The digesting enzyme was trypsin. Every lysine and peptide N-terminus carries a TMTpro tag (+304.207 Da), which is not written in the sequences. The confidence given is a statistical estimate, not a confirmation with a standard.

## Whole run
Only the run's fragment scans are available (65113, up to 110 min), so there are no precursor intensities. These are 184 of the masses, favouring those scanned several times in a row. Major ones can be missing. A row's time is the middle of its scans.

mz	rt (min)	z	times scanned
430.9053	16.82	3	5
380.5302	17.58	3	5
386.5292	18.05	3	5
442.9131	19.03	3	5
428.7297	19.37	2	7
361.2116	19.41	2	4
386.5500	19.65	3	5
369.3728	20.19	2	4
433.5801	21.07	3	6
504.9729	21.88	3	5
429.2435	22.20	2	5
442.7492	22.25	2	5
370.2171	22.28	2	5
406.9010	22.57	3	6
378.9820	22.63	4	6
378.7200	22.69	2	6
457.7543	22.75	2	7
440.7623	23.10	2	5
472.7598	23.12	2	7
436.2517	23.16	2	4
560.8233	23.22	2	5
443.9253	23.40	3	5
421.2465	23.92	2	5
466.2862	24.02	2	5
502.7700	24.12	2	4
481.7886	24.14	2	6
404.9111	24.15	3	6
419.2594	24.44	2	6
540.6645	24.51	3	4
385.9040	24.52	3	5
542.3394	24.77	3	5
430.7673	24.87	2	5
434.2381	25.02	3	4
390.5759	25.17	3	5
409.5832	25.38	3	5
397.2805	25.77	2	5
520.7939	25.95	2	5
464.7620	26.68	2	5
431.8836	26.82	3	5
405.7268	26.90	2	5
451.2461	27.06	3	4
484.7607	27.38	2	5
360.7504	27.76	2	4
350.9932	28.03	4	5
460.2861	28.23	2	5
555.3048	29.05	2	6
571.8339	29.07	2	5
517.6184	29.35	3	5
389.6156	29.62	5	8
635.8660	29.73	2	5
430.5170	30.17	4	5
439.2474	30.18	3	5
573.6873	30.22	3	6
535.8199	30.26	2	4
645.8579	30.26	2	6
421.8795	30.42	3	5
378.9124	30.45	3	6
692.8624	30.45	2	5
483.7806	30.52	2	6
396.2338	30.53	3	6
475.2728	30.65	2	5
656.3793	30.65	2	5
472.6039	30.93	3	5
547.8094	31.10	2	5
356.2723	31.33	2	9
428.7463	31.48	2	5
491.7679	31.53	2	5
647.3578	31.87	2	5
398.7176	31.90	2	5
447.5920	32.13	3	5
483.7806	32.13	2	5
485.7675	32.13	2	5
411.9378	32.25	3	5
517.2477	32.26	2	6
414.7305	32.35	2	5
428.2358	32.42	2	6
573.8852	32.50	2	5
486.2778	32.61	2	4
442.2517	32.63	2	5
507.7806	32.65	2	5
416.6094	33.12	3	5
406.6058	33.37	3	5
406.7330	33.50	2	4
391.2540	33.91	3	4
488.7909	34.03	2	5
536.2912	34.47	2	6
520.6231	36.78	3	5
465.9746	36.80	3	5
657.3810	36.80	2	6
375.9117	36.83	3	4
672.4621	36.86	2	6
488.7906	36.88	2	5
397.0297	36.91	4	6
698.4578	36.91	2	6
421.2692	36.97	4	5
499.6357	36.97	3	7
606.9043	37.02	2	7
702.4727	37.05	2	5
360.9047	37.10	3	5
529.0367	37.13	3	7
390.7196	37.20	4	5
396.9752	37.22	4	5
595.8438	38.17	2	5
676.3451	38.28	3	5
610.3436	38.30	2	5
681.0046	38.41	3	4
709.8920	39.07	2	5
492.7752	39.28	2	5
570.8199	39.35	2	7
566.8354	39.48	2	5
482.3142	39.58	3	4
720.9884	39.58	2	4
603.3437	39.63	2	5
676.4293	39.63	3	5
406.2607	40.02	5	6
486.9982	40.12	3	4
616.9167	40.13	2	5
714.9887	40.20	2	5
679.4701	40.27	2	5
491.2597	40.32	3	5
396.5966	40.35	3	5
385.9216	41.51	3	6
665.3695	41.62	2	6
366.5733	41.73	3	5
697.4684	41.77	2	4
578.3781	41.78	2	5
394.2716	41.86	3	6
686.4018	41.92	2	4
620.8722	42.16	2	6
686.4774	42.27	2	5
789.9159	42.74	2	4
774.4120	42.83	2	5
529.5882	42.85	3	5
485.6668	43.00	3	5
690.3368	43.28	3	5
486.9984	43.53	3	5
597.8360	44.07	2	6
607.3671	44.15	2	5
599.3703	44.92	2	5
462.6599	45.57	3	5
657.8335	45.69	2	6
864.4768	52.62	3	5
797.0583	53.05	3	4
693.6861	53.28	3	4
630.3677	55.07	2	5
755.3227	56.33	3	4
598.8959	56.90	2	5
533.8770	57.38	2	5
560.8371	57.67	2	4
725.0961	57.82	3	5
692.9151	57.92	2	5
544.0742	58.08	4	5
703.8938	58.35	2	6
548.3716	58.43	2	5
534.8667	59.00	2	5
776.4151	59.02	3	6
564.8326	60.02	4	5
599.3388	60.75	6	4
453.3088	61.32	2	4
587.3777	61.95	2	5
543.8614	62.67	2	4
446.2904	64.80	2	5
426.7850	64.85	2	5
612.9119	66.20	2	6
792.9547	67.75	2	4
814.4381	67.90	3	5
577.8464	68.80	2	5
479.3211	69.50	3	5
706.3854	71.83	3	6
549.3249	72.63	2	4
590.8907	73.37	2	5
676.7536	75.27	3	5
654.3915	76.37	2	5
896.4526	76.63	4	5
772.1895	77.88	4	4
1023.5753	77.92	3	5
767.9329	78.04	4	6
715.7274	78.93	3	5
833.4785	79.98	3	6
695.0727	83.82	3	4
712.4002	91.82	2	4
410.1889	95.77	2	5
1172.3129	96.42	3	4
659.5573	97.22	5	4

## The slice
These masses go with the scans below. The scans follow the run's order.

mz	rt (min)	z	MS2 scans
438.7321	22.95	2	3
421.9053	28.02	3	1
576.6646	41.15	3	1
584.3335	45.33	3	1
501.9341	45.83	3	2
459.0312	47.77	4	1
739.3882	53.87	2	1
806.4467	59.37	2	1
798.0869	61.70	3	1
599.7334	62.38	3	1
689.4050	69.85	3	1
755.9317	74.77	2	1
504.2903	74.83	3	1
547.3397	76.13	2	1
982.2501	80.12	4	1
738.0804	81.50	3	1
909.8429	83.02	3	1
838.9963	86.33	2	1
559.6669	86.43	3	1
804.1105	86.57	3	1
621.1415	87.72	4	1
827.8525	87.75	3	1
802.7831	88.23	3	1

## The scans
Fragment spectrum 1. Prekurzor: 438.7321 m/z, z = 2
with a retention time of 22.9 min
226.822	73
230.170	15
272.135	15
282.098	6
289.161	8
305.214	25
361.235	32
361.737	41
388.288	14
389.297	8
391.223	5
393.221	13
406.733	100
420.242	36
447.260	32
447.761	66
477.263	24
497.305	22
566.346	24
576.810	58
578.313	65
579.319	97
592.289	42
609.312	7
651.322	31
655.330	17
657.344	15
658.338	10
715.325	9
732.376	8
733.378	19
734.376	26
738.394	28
Fragment annotation: no ion series assigned
Potential peptides: none found

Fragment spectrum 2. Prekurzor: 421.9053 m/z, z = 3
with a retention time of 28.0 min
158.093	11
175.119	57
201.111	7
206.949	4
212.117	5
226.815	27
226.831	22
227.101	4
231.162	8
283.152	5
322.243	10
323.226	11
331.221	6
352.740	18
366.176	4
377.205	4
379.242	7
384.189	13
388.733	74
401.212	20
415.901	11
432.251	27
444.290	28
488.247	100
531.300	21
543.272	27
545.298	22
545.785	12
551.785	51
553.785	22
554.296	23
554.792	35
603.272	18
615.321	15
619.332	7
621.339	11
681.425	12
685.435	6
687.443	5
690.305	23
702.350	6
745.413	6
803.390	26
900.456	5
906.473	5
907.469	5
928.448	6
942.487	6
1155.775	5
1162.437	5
Fragment annotation: y1+ +R 175.12, y3+ +PE 401.21, y3++ 201.11, y4+ +S 488.25, y5+ +D 603.27, y6+ +S 690.31, y7+ +L 803.39, b1++ +R 231.16, b3++ +LS 331.22, b4++ +D 388.73, b5++ +S 432.25, b7++ +PE 545.30, y1-NH3+ 158.09, y3-NH3+ 384.19, prec-H2O+++ 415.90, internal PE 227.10
Potential peptides:
* RLSDSPER, 0.99

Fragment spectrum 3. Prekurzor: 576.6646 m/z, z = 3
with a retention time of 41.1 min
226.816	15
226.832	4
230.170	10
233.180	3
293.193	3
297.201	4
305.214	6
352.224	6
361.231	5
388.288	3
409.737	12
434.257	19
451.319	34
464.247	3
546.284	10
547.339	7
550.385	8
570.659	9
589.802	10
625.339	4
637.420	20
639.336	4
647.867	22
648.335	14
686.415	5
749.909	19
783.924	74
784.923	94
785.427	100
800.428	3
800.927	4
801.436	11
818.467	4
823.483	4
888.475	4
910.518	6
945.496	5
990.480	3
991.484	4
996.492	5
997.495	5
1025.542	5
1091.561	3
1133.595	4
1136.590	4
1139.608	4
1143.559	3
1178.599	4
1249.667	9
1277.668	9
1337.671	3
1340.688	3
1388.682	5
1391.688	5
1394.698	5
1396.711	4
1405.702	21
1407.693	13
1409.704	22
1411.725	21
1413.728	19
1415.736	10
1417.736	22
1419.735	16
Fragment annotation: y1+ +K 451.32, y2+ +V 550.39, y3+ +S 637.42, y5+ +GE 823.48, y6+ +S 910.52, y7+ +D 1025.54, y9++ +LR 647.87, b1+ +E 434.26, b2+ +L 547.34, b3++ +R 352.22, b4+ +D 818.47, b4++ 409.74, b7+ +SGE 1091.56, b7++ 546.28, b8+ +S 1178.60, b8++ 589.80, b9+ +V 1277.67, b9++ 639.34, b3-NH3+ 686.42, b4-NH3+ 801.44, b5-NH3+ 888.48, b6-NH3+ 945.50, a9+ 1249.67, prec-H2O+++ 570.66, intact tag 305.21
Potential peptides:
* ELRDSGESVK, 0.99

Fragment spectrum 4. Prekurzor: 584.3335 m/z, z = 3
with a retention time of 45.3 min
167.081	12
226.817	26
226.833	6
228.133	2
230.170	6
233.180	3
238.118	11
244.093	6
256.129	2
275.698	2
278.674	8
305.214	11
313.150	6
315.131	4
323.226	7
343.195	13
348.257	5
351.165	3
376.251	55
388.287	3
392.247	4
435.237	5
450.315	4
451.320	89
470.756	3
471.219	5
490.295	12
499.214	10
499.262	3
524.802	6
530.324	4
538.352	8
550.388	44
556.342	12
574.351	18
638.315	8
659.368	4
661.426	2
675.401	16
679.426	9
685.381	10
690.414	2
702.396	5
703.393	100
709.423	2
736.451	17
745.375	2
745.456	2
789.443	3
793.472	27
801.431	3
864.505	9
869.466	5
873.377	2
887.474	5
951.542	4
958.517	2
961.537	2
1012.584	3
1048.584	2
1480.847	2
Fragment annotation: y1+ +K 451.32, y2+ +V 550.39, y2++ 275.70, y3+ +E 679.43, y4+ +G 736.45, y5+ +G 793.47, y6+ +A 864.51, y7+ +S 951.54, y8++ +P 524.80, b1+ +A 376.25, b3+ +PT 574.35, b4+ +E 703.39, b6+ +PS 887.47, b7+ +A 958.52, b3-H2O+ 556.34, b4-H2O+ 685.38, b6-H2O+ 869.47, a1+ 348.26, a4+ 675.40, internal PSA-H2O 238.12, internal GGE 244.09, internal PSA 256.13, internal PSAG 313.15, internal AGGE 315.13, internal PSAGGE 499.21, intact tag 305.21
Potential peptides:
* APTEPSAGGEVK, 0.99

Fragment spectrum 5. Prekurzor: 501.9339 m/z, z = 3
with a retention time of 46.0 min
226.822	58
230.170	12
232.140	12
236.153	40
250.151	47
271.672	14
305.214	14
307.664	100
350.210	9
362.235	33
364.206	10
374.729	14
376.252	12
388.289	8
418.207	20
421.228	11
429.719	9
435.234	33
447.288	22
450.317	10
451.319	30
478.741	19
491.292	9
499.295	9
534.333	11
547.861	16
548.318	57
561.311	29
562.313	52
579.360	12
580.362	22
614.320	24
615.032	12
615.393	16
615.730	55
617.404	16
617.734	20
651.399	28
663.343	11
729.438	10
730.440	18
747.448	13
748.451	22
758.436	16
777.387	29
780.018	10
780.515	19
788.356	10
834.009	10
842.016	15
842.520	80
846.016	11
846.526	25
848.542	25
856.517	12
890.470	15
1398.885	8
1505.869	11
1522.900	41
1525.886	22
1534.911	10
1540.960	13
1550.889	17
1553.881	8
Fragment annotation: y3+ +PYR 435.23, y4+ +L 548.32, y5+ +D 663.34, y6+ +N 777.39, y7+ +I 890.47, b1+ +G 362.24, b2+ +H 499.30, b2++ 250.15, b3+ +D 614.32, b3++ 307.66, b4++ +I 364.21, b5++ +N 421.23, b6++ +D 478.74, y3-NH3+ 418.21, intact tag 305.21
Potential peptides:
* GHDINDLPYR, 0.99

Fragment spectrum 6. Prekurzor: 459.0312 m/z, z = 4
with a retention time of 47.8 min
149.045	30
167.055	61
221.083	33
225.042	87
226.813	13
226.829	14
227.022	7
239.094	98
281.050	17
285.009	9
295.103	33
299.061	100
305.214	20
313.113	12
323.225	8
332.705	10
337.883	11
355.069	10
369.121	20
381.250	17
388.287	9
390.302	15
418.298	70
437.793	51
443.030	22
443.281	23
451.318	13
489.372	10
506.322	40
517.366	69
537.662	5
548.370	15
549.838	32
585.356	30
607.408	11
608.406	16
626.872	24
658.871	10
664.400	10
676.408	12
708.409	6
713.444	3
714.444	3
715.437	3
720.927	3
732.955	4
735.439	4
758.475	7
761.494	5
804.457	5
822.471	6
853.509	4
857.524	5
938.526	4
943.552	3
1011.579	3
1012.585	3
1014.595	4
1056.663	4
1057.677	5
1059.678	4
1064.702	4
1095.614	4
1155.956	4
Fragment annotation: y1+ +K 451.32, y2+ +P 548.37, y4+ +GR 761.49, y4++ 381.25, y5++ +L 437.79, y6++ +H 506.32, y6+++ 337.88, y7++ +S 549.84, y8++ +A 585.36, y9++ +M[Oxidation] 658.87, y10++ +V 708.41, b1+ +L 418.30, b2+ +V 517.37, b3+ +M[Oxidation] 664.40, b4+ +A 735.44, b5+ +S 822.47, y9-CH4SO++ 626.87, y10-CH4SO++ 676.41, b5-CH4SO+ 758.48, b5-H2O+ 804.46, a1+ 390.30, a2+ 489.37, prec-CH4SO++++ 443.03, intact tag 305.21, prec-CH4SO++++ isotope 443.28
Potential peptides:
* LVM[Oxidation]ASHLGRPK, 0.60
* IVM[Oxidation]ASHLGRPK, 0.35
I/L variants: identical fragment masses.

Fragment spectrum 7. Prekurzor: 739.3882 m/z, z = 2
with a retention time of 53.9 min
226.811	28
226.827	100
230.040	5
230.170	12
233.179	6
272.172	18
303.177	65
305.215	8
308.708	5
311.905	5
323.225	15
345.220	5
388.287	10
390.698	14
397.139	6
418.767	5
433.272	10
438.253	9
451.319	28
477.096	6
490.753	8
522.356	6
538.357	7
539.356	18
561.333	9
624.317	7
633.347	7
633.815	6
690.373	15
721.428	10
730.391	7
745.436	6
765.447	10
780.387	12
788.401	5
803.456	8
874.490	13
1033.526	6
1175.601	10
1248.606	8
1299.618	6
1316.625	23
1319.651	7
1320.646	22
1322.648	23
Fragment annotation: y2+ +QR 303.18, y6+ 788.40, b1+ +Q 433.27, b3+ +GA 561.33, b4+ +E 690.37, b5+ +L 803.46, b6+ +A 874.49, b8+ +WD 1175.60, intact tag 305.22
Potential peptides:
* QGAELAWDQR, 0.99

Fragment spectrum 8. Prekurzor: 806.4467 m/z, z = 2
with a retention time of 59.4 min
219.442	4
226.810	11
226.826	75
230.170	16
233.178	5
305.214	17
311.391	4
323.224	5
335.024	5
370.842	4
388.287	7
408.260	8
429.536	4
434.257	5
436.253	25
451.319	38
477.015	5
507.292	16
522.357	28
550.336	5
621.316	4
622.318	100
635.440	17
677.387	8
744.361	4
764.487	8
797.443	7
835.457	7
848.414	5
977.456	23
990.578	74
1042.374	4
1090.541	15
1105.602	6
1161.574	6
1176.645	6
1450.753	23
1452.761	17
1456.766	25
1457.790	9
Fragment annotation: y1+ +K 451.32, y2+ +A 522.36, y3+ +I 635.44, y4+ +E 764.49, y6+ +PE 990.58, y7+ +D 1105.60, y8+ +A 1176.65, b1+ +M 436.25, b2+ +A 507.29, b3+ +D 622.32, b5+ +PE 848.41, b6+ +E 977.46, b7+ +I 1090.54, b8+ +A 1161.57, a1+ 408.26, prec-H2O++ 797.44, intact tag 305.21
Potential peptides:
* MADPEEIAK, 0.99

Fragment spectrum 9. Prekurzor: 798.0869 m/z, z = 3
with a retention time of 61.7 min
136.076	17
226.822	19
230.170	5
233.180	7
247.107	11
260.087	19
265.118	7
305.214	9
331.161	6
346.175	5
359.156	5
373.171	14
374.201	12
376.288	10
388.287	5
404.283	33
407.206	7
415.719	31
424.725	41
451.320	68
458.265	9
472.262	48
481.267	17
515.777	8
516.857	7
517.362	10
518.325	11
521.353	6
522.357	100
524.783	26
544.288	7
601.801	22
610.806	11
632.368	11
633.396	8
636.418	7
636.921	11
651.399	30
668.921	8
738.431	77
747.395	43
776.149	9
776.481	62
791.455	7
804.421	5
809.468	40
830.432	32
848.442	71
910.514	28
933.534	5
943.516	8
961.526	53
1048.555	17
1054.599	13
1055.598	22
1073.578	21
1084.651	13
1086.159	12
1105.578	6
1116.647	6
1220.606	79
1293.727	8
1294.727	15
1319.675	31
Fragment annotation: y1+ +K 451.32, y2+ +A 522.36, y3+ +E 651.40, y4+ +S 738.43, y5+ +A 809.47, y6+ +T 910.51, y7+ +Y 1073.58, b1+ +V 404.28, b2+ +N 518.33, b3+ +N 632.37, b4+ +D 747.40, b5+ +T 848.44, b6+ +L 961.53, b7+ +S 1048.56, b8+ +G 1105.58, b9+ +D 1220.61, b10+ +V 1319.68, y5-H2O+ 791.46, b5-H2O+ 830.43, b6-H2O+ 943.52, a1+ 376.29, a6+ 933.53, internal YT-H2O 247.11, internal SGD 260.09, internal YT 265.12, internal SGDV 359.16, internal LSGD 373.17, Imm-Y 136.08, intact tag 305.21
Potential peptides:
* VNNDTLSGDVYTASEAK, 0.99

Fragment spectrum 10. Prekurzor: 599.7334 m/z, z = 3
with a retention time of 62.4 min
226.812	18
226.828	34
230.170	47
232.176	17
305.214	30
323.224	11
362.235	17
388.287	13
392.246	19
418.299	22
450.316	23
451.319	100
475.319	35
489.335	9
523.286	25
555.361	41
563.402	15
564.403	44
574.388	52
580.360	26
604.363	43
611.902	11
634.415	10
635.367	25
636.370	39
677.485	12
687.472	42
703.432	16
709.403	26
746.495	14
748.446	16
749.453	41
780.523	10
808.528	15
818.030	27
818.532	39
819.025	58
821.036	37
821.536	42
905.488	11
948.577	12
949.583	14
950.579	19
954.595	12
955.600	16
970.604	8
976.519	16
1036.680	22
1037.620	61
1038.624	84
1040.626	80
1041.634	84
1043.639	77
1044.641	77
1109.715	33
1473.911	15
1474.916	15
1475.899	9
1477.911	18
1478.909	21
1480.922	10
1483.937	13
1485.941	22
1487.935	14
Fragment annotation: no ion series assigned
Potential peptides: no confident match

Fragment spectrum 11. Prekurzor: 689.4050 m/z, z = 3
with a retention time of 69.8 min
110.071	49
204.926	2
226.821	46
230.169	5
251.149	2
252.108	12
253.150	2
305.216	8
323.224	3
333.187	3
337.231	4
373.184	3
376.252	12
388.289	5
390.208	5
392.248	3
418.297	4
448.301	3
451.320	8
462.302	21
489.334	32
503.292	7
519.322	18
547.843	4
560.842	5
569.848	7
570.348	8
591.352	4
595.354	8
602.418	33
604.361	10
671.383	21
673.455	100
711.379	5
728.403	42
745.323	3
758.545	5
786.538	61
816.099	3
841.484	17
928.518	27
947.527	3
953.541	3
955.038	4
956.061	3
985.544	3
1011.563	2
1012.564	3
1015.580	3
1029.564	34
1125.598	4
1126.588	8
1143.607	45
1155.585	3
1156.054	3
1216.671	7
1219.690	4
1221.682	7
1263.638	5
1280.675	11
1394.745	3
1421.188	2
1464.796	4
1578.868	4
Fragment annotation: y3+ +GTR 333.19, y4+ +G 390.21, y5+ +L 503.29, y7+ +PA 671.38, y8+ +G 728.40, y9+ +L 841.48, y10+ +S 928.52, y11+ +T 1029.56, y12+ +N 1143.61, y13+ +H 1280.68, y15+ +AI 1464.80, b1+ +A 376.25, b2+ +I 489.33, b3+ +I 602.42, b4+ +A 673.46, b5+ +I 786.54, b6++ +H 462.30, b7++ +N 519.32, b8++ +T 569.85, y4-NH3+ 373.18, y8-NH3+ 711.38, y11-H2O+ 1011.56, y12-H2O+ 1125.60, y12-NH3+ 1126.59, y13-NH3+ 1263.64, b8-H2O++ 560.84, b9-H2O++ 604.36, a5+ 758.55, internal IH 251.15, internal HN 252.11, Imm-H 110.07, intact tag 305.22, b8++ isotope 570.35
Potential peptides:
* AIIAIHNTSLGPALGGTR, 0.99

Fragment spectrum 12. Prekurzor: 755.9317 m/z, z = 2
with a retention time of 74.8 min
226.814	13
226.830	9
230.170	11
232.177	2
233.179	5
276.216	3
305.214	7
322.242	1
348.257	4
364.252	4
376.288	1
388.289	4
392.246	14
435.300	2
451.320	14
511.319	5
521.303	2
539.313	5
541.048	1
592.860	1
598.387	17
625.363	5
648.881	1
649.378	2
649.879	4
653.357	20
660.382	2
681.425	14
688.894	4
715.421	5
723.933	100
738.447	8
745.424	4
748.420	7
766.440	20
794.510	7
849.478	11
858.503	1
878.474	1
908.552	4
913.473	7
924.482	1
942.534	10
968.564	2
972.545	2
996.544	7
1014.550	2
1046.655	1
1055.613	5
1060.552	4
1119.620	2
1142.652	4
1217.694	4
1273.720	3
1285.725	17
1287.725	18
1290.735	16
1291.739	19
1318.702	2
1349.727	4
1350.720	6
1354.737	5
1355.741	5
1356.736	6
Fragment annotation: y1+ +K 451.32, y2+ +F 598.39, y3+ +M[Oxidation] 745.42, y4+ +L 858.50, y5+ +N 972.55, y6+ +F 1119.62, b1+ +S 392.25, b2+ +F 539.31, b3+ +N 653.36, b4+ +L 766.44, b5+ +M[Oxidation] 913.47, b6+ +F 1060.55, y3-CH4SO+ 681.43, y4-CH4SO+ 794.51, y5-CH4SO+ 908.55, y6-CH4SO+ 1055.61, b2-H2O+ 521.30, b5-CH4SO+ 849.48, b6-CH4SO+ 996.54, a1+ 364.25, a2+ 511.32, a3+ 625.36, a4+ 738.45, prec-CH4SO++ 723.93, intact tag 305.21
Potential peptides:
* SFNLM[Oxidation]FK, 0.99

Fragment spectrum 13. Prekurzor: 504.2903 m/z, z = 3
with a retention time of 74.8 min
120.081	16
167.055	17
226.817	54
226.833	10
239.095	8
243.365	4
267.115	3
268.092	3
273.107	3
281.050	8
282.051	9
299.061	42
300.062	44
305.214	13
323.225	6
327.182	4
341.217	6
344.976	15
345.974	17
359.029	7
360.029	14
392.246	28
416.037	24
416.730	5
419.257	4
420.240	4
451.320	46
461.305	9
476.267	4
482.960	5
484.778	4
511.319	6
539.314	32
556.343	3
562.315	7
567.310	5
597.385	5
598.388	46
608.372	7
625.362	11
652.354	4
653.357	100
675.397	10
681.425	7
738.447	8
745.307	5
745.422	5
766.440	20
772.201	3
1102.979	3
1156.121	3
Same neutral mass as scan 12, in a different charge state and at about the same time. The peaks in common include scan 12's b1+, b2+, b3+, b4+, y1+, y2+ and y3+.
Fragment annotation: y1+ +K 451.32, y2+ +F 598.39, y3+ +M[Oxidation] 745.42, b1+ +S 392.25, b2+ +F 539.31, b3+ +N 653.36, b4+ +L 766.44, y3-CH4SO+ 681.43, a2+ 511.32, a3+ 625.36, a4+ 738.45, prec-CH4SO+++ 482.96, Imm-F 120.08, intact tag 305.21
Potential peptides:
* SFNLM[Oxidation]FK, 0.99

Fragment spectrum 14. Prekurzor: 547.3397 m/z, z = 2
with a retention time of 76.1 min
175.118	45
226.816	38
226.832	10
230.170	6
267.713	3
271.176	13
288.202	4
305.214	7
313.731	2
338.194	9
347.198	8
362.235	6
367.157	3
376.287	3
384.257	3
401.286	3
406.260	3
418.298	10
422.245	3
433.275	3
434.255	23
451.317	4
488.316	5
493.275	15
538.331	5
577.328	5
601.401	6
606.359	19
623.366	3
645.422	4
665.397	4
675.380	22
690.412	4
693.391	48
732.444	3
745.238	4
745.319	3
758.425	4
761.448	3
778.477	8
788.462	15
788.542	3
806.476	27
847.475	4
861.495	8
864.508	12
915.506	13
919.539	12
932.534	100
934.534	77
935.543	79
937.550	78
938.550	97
Fragment annotation: y1+ +R 175.12, y2+ +I 288.20, y3+ +L 401.29, y4+ +S 488.32, y5+ +L 601.40, y6+ +M 732.44, b1+ +G 362.24, b2+ +M 493.28, b3+ +L 606.36, b4+ +S 693.39, b5+ +L 806.48, y2-NH3+ 271.18, y3-NH3+ 384.26, b4-H2O+ 675.38, b5-H2O+ 788.46, a4+ 665.40, a5+ 778.48, prec-H2O++ 538.33, intact tag 305.21
Potential peptides:
* GMLSLIR, 0.99

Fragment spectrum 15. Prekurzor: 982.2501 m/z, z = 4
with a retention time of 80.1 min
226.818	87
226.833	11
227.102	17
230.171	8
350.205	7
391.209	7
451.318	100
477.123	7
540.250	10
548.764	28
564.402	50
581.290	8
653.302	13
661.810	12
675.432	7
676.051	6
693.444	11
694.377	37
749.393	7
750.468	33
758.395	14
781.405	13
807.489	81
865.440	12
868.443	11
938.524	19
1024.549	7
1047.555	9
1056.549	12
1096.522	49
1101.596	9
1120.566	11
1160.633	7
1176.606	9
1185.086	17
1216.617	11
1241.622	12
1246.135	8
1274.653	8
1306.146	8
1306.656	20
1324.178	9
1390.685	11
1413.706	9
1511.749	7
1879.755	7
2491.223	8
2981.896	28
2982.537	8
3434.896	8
Fragment annotation: y1+ +K 451.32, y2+ +I 564.40, y3+ +E 693.44, y4+ +G 750.47, y5+ +G 807.49, y6+ +M 938.52, y7+ +Y 1101.60, y8+ +D 1216.62, y17++ 1246.14, b2+ +M[Oxidation]E 581.29, b3+ +I 694.38, b4+ +S 781.41, b5+ +S 868.44, b7+ +NN 1096.52, b15++ 1120.57, b16++ +E 1185.09, b17++ +I 1241.62, b18++ +E 1306.15, y3-H2O+ 675.43, internal PE 227.10, b18++ isotope 1306.66
Potential peptides:
* M[Oxidation]EISSNNPELGDAKEEIEVDYMGGEIK, 0.99

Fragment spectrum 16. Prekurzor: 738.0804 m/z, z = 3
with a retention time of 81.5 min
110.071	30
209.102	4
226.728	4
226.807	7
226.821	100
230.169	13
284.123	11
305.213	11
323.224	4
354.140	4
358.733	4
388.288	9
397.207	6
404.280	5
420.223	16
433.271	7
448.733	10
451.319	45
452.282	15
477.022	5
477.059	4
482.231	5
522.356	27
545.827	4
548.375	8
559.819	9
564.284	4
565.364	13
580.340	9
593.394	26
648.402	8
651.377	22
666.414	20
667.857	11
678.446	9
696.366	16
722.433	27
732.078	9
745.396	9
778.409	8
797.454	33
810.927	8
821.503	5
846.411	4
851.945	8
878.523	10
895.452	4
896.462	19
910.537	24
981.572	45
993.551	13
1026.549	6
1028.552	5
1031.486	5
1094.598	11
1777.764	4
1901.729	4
Fragment annotation: y1+ +K 451.32, y2+ +A 522.36, y3+ +A 593.39, y4+ +E 722.43, y5+ +V 821.50, y6+ +G 878.52, y7+ +D 993.55, y8+ +T 1094.60, b1+ +F 452.28, b2+ +I 565.36, b3+ +T 666.41, b4+ +M 797.45, b5+ +L 910.54, b6+ +A 981.57, b7++ +H 559.82, b9++ +TD 667.86, b10++ +G 696.37, b3-H2O+ 648.40, prec-H2O+++ 732.08, internal AH 209.10, internal HTD 354.14, Imm-H 110.07, intact tag 305.21
Potential peptides:
* FITMLAHTDGVEAAK, 0.99
Probably mixed in: GAFAMGGMAAFIPSKDEEHNNQVLNK [z=5] - b2+ 433.27, b3+ 580.34, b4+ 651.38, y3+ 678.45, b7+ 896.46

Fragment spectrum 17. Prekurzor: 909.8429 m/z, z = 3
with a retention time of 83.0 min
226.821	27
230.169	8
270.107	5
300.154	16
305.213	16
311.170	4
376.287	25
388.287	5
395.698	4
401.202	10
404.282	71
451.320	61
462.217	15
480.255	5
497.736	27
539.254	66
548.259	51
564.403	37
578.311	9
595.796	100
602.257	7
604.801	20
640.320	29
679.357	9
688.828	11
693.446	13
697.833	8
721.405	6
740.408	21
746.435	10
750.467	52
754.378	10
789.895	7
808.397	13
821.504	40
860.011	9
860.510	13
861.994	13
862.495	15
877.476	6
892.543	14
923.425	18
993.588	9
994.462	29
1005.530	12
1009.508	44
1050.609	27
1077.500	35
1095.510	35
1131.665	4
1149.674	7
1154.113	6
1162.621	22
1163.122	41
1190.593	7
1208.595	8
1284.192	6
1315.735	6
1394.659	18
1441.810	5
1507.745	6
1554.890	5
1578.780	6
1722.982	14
Fragment annotation: y4+ 480.26, y6+ +FI 740.41, y9+ +PGD 1009.51, y10+ +K 1441.81, y10++ 721.41, y11+ +L 1554.89, y13+ +PA 1722.98, y13++ 861.99, y19++ 1162.62, b1+ +V 404.28, b5+ 746.44, b6+ +M 877.48, b7+ +Q 1005.53, b11++ 860.01, y19-NH3++ 1154.11, a1+ 376.29, internal PGD 270.11, internal PTGSMQ 602.26, intact tag 305.21, b11++ isotope 860.51, y13++ isotope 862.50, y19++ isotope 1163.12
Potential peptides:
* VPTGSMQPALKPGDFIFASR, 0.90

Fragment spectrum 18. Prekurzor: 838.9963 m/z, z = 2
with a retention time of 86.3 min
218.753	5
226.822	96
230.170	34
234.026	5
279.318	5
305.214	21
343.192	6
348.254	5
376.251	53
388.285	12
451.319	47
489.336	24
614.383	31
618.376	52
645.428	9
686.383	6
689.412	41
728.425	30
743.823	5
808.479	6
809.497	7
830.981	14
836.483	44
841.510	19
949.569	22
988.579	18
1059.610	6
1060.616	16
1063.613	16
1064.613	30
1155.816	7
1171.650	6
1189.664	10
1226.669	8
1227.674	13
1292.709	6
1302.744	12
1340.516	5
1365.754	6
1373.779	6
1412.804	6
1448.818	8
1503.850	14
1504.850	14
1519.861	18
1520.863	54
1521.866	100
Fragment annotation: y1+ +K 451.32, y2+ +Y 614.38, y3+ +N 728.43, y4+ +L 841.51, y5+ +F 988.58, y6+ +A 1059.61, b1+ +A 376.25, b2+ +L 489.34, b3+ +E 618.38, b4+ +A 689.41, b5+ +F 836.48, b6+ +L 949.57, b7+ +N 1063.61, b8+ +Y 1226.67, a1+ 348.25, intact tag 305.21
Potential peptides:
* ALEAFLNYK, 0.99

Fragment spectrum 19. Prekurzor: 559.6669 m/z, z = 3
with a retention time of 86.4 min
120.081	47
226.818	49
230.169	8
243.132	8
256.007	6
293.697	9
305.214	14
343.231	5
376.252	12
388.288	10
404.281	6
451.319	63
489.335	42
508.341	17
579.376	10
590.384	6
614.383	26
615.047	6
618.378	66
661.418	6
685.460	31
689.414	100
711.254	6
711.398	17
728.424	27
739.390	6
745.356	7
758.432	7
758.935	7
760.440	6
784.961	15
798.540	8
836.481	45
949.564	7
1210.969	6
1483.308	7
The same neutral mass as scan 18, at another charge and at about the same time. Recurring here: scan 18's b2+, b3+, b4+, b5+, b6+, y1+, y2+ and y3+.
Fragment annotation: y1+ +K 451.32, y2+ +Y 614.38, y3+ +N 728.42, b1+ +A 376.25, b2+ +L 489.34, b3+ +E 618.38, b4+ +A 689.41, b5+ +F 836.48, b6+ +L 949.56, y3-NH3+ 711.40, a3+ 590.38, a4+ 661.42, internal LE 243.13, Imm-F 120.08, intact tag 305.21
Potential peptides:
* ALEAFLNYK, 0.99

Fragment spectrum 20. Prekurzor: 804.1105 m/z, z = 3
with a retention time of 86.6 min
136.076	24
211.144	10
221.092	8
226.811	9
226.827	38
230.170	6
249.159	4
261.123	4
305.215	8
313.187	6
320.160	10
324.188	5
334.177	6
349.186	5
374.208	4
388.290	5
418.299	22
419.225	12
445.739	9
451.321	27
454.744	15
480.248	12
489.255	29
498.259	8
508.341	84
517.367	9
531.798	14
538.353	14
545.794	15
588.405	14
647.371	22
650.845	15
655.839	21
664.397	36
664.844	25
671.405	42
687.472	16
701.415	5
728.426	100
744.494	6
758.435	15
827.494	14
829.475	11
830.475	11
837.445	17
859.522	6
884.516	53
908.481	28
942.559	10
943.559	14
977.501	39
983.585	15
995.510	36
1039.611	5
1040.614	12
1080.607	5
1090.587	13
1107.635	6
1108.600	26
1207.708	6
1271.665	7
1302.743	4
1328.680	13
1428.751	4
Fragment annotation: y1+ +K 451.32, y2+ +G 508.34, y3+ +Y 671.41, y4+ +G 728.43, y5+ +V 827.49, y6+ +G 884.52, y7+ +V 983.59, y10+ +YGV 1302.74, b1+ +I 418.30, b3+ +ND 647.37, b4+ +W[Trp->Kynurenin] 837.45, b5+ +A 908.48, b6+ +S 995.51, b7+ +I 1108.60, b8+ +Y 1271.67, b9+ +G 1328.68, b6-H2O+ 977.50, b7-H2O+ 1090.59, a7+ 1080.61, internal YG 221.09, internal GVVG 313.19, internal YGV 320.16, internal IYG 334.18, Imm-Y 136.08, intact tag 305.22
Potential peptides:
* INDW[Trp->Kynurenin]ASIYGVVGVGYGK, 0.90

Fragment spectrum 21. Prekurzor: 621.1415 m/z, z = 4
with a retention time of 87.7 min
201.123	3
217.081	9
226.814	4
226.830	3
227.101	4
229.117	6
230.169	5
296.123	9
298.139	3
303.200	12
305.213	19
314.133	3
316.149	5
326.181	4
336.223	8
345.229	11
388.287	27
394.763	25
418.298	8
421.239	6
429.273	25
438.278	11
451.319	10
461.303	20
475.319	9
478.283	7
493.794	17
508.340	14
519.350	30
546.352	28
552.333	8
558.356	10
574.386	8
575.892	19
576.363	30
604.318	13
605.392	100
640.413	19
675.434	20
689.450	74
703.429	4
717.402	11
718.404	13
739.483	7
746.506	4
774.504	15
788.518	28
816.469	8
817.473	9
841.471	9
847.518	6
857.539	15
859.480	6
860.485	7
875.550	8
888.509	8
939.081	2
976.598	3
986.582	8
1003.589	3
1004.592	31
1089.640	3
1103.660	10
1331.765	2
Fragment annotation: y1+ +K 451.32, y2+ +G 508.34, y3+ +P 605.39, y3++ 303.20, y4++ +K 519.35, y5++ +I 575.89, y6++ +E 640.41, y8++ +VV 739.48, y10++ +SE 847.52, b1+ +I 418.30, b2+ +G 475.32, b3+ +T 576.36, b4+ +L 689.45, b5+ +V 788.52, b6+ +S 875.55, b7+ +E 1004.59, b8+ +V 1103.66, b10+ +VE 1331.77, b12++ +IK 939.08, b3-H2O+ 558.36, b6-H2O+ 857.54, b7-H2O+ 986.58, a7+ 976.60, internal EV-CO 201.12, internal SE 217.08, internal EV 229.12, internal VSE-H2O 298.14, internal VSE 316.15, internal EIK 675.43, internal VEIK 774.50, intact tag 305.21
Potential peptides:
* IGTLVSEVVEIKPGK, 0.99
Probably mixed in: VAAPESLAVLFNPAR [z=3] - b3+ 546.35, y5+ 604.32, y6+ 717.40, y7+ 816.47, b6+ 859.48

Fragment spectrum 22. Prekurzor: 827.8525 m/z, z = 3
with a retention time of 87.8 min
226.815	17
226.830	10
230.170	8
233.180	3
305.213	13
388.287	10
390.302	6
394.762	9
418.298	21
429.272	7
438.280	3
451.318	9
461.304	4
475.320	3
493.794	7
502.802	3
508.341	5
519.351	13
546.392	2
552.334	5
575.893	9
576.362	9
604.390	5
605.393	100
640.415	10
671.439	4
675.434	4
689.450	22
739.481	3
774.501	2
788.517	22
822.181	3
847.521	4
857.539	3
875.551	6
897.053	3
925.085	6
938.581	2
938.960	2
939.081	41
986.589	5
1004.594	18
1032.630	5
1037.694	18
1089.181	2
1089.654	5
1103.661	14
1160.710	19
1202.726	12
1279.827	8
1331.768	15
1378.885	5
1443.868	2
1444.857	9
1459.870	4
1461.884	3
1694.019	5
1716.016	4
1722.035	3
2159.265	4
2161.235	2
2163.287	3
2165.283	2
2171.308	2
Same neutral mass as scan 21, in a different charge state and at about the same time. Shared peaks include scan 21's y1+, y2+, y3+, y4++, y5++, y6++, y8++ and y10++.
Fragment annotation: y1+ +K 451.32, y2+ +G 508.34, y3+ +P 605.39, y4+ +K 1037.69, y4++ 519.35, y5++ +I 575.89, y6+ +E 1279.83, y6++ 640.42, y7+ +V 1378.89, y8++ +V 739.48, y10+ +SE 1694.02, y10++ 847.52, y11++ +V 897.05, y14++ +GTL 1032.63, b1+ +I 418.30, b2+ +G 475.32, b3+ +T 576.36, b4+ +L 689.45, b5+ +V 788.52, b6+ +S 875.55, b7+ +E 1004.59, b8+ +V 1103.66, b9+ +V 1202.73, b10+ +E 1331.77, b11+ +I 1444.86, b12++ +K 939.08, b4-H2O+ 671.44, b6-H2O+ 857.54, b7-H2O+ 986.59, a1+ 390.30, prec-NH3+++ 822.18, internal IK 546.39, internal EIK 675.43, internal VEIK 774.50, intact tag 305.21
Potential peptides:
* IGTLVSEVVEIKPGK, 0.99

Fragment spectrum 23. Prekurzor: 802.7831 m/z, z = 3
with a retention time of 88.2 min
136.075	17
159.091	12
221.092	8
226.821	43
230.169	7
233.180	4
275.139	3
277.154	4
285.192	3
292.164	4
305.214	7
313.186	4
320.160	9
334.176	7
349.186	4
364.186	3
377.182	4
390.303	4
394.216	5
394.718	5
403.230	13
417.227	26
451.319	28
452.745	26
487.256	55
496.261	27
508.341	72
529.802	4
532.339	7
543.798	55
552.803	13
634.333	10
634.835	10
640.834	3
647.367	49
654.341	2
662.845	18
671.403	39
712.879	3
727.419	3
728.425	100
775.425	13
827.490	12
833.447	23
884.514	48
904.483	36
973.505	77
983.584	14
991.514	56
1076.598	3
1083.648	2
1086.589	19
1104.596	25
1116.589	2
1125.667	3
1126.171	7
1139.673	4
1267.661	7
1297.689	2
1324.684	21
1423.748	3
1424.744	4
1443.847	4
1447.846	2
Relative to scan 20, this peptide measures about 3.98 Da lighter. The peaks in common include scan 20's b3+, y1+, y2+, y3+, y4+, y5+, y6+ and y7+. Moved by the same mass: that scan's b4+ to 833.45, b5+ to 904.48, b6+ to 991.51, b7+ to 1104.60, b8+ to 1267.66.
Fragment annotation: y1+ +K 451.32, y2+ +G 508.34, y3+ +Y 671.40, y4+ +G 728.43, y5+ +V 827.49, y6+ +G 884.51, y7+ +V 983.58, y9+ +GV 1139.67, b2+ +IN 532.34, b3+ +D 647.37, b4+ +W 833.45, b5+ +A 904.48, b6+ +S 991.51, b7+ +I 1104.60, b8+ +Y 1267.66, b9+ +G 1324.68, b10+ +V 1423.75, b6-H2O+ 973.51, b7-H2O+ 1086.59, a1+ 390.30, a7+ 1076.60, internal YG 221.09, internal IY 277.15, internal GVVG 313.19, internal YGV 320.16, internal IYG 334.18, internal SIY 364.19, internal GVGY 377.18, Imm-Y 136.08, Imm-W 159.09, intact tag 305.21, b10+ isotope 1424.74
Potential peptides:
* INDWASIYGVVGVGYGK, 0.95

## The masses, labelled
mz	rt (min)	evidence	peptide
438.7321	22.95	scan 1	not assigned
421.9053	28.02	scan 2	RLSDSPER
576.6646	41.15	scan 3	ELRDSGESVK
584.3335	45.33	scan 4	APTEPSAGGEVK
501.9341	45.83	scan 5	GHDINDLPYR
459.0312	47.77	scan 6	LVM[Oxidation]ASHLGRPK (I or L uncertain)
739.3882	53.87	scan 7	QGAELAWDQR
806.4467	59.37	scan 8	MADPEEIAK
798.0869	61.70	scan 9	VNNDTLSGDVYTASEAK
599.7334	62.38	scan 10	not assigned
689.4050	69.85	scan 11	AIIAIHNTSLGPALGGTR
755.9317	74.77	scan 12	SFNLM[Oxidation]FK
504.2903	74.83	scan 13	SFNLM[Oxidation]FK
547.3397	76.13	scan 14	GMLSLIR
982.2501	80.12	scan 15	M[Oxidation]EISSNNPELGDAKEEIEVDYMGGEIK
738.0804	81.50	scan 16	FITMLAHTDGVEAAK
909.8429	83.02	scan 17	VPTGSMQPALKPGDFIFASR
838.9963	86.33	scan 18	ALEAFLNYK
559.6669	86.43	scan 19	ALEAFLNYK
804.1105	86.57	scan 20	INDW[Trp->Kynurenin]ASIYGVVGVGYGK
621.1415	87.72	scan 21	IGTLVSEVVEIKPGK
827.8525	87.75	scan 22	IGTLVSEVVEIKPGK
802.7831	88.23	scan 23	INDWASIYGVVGVGYGK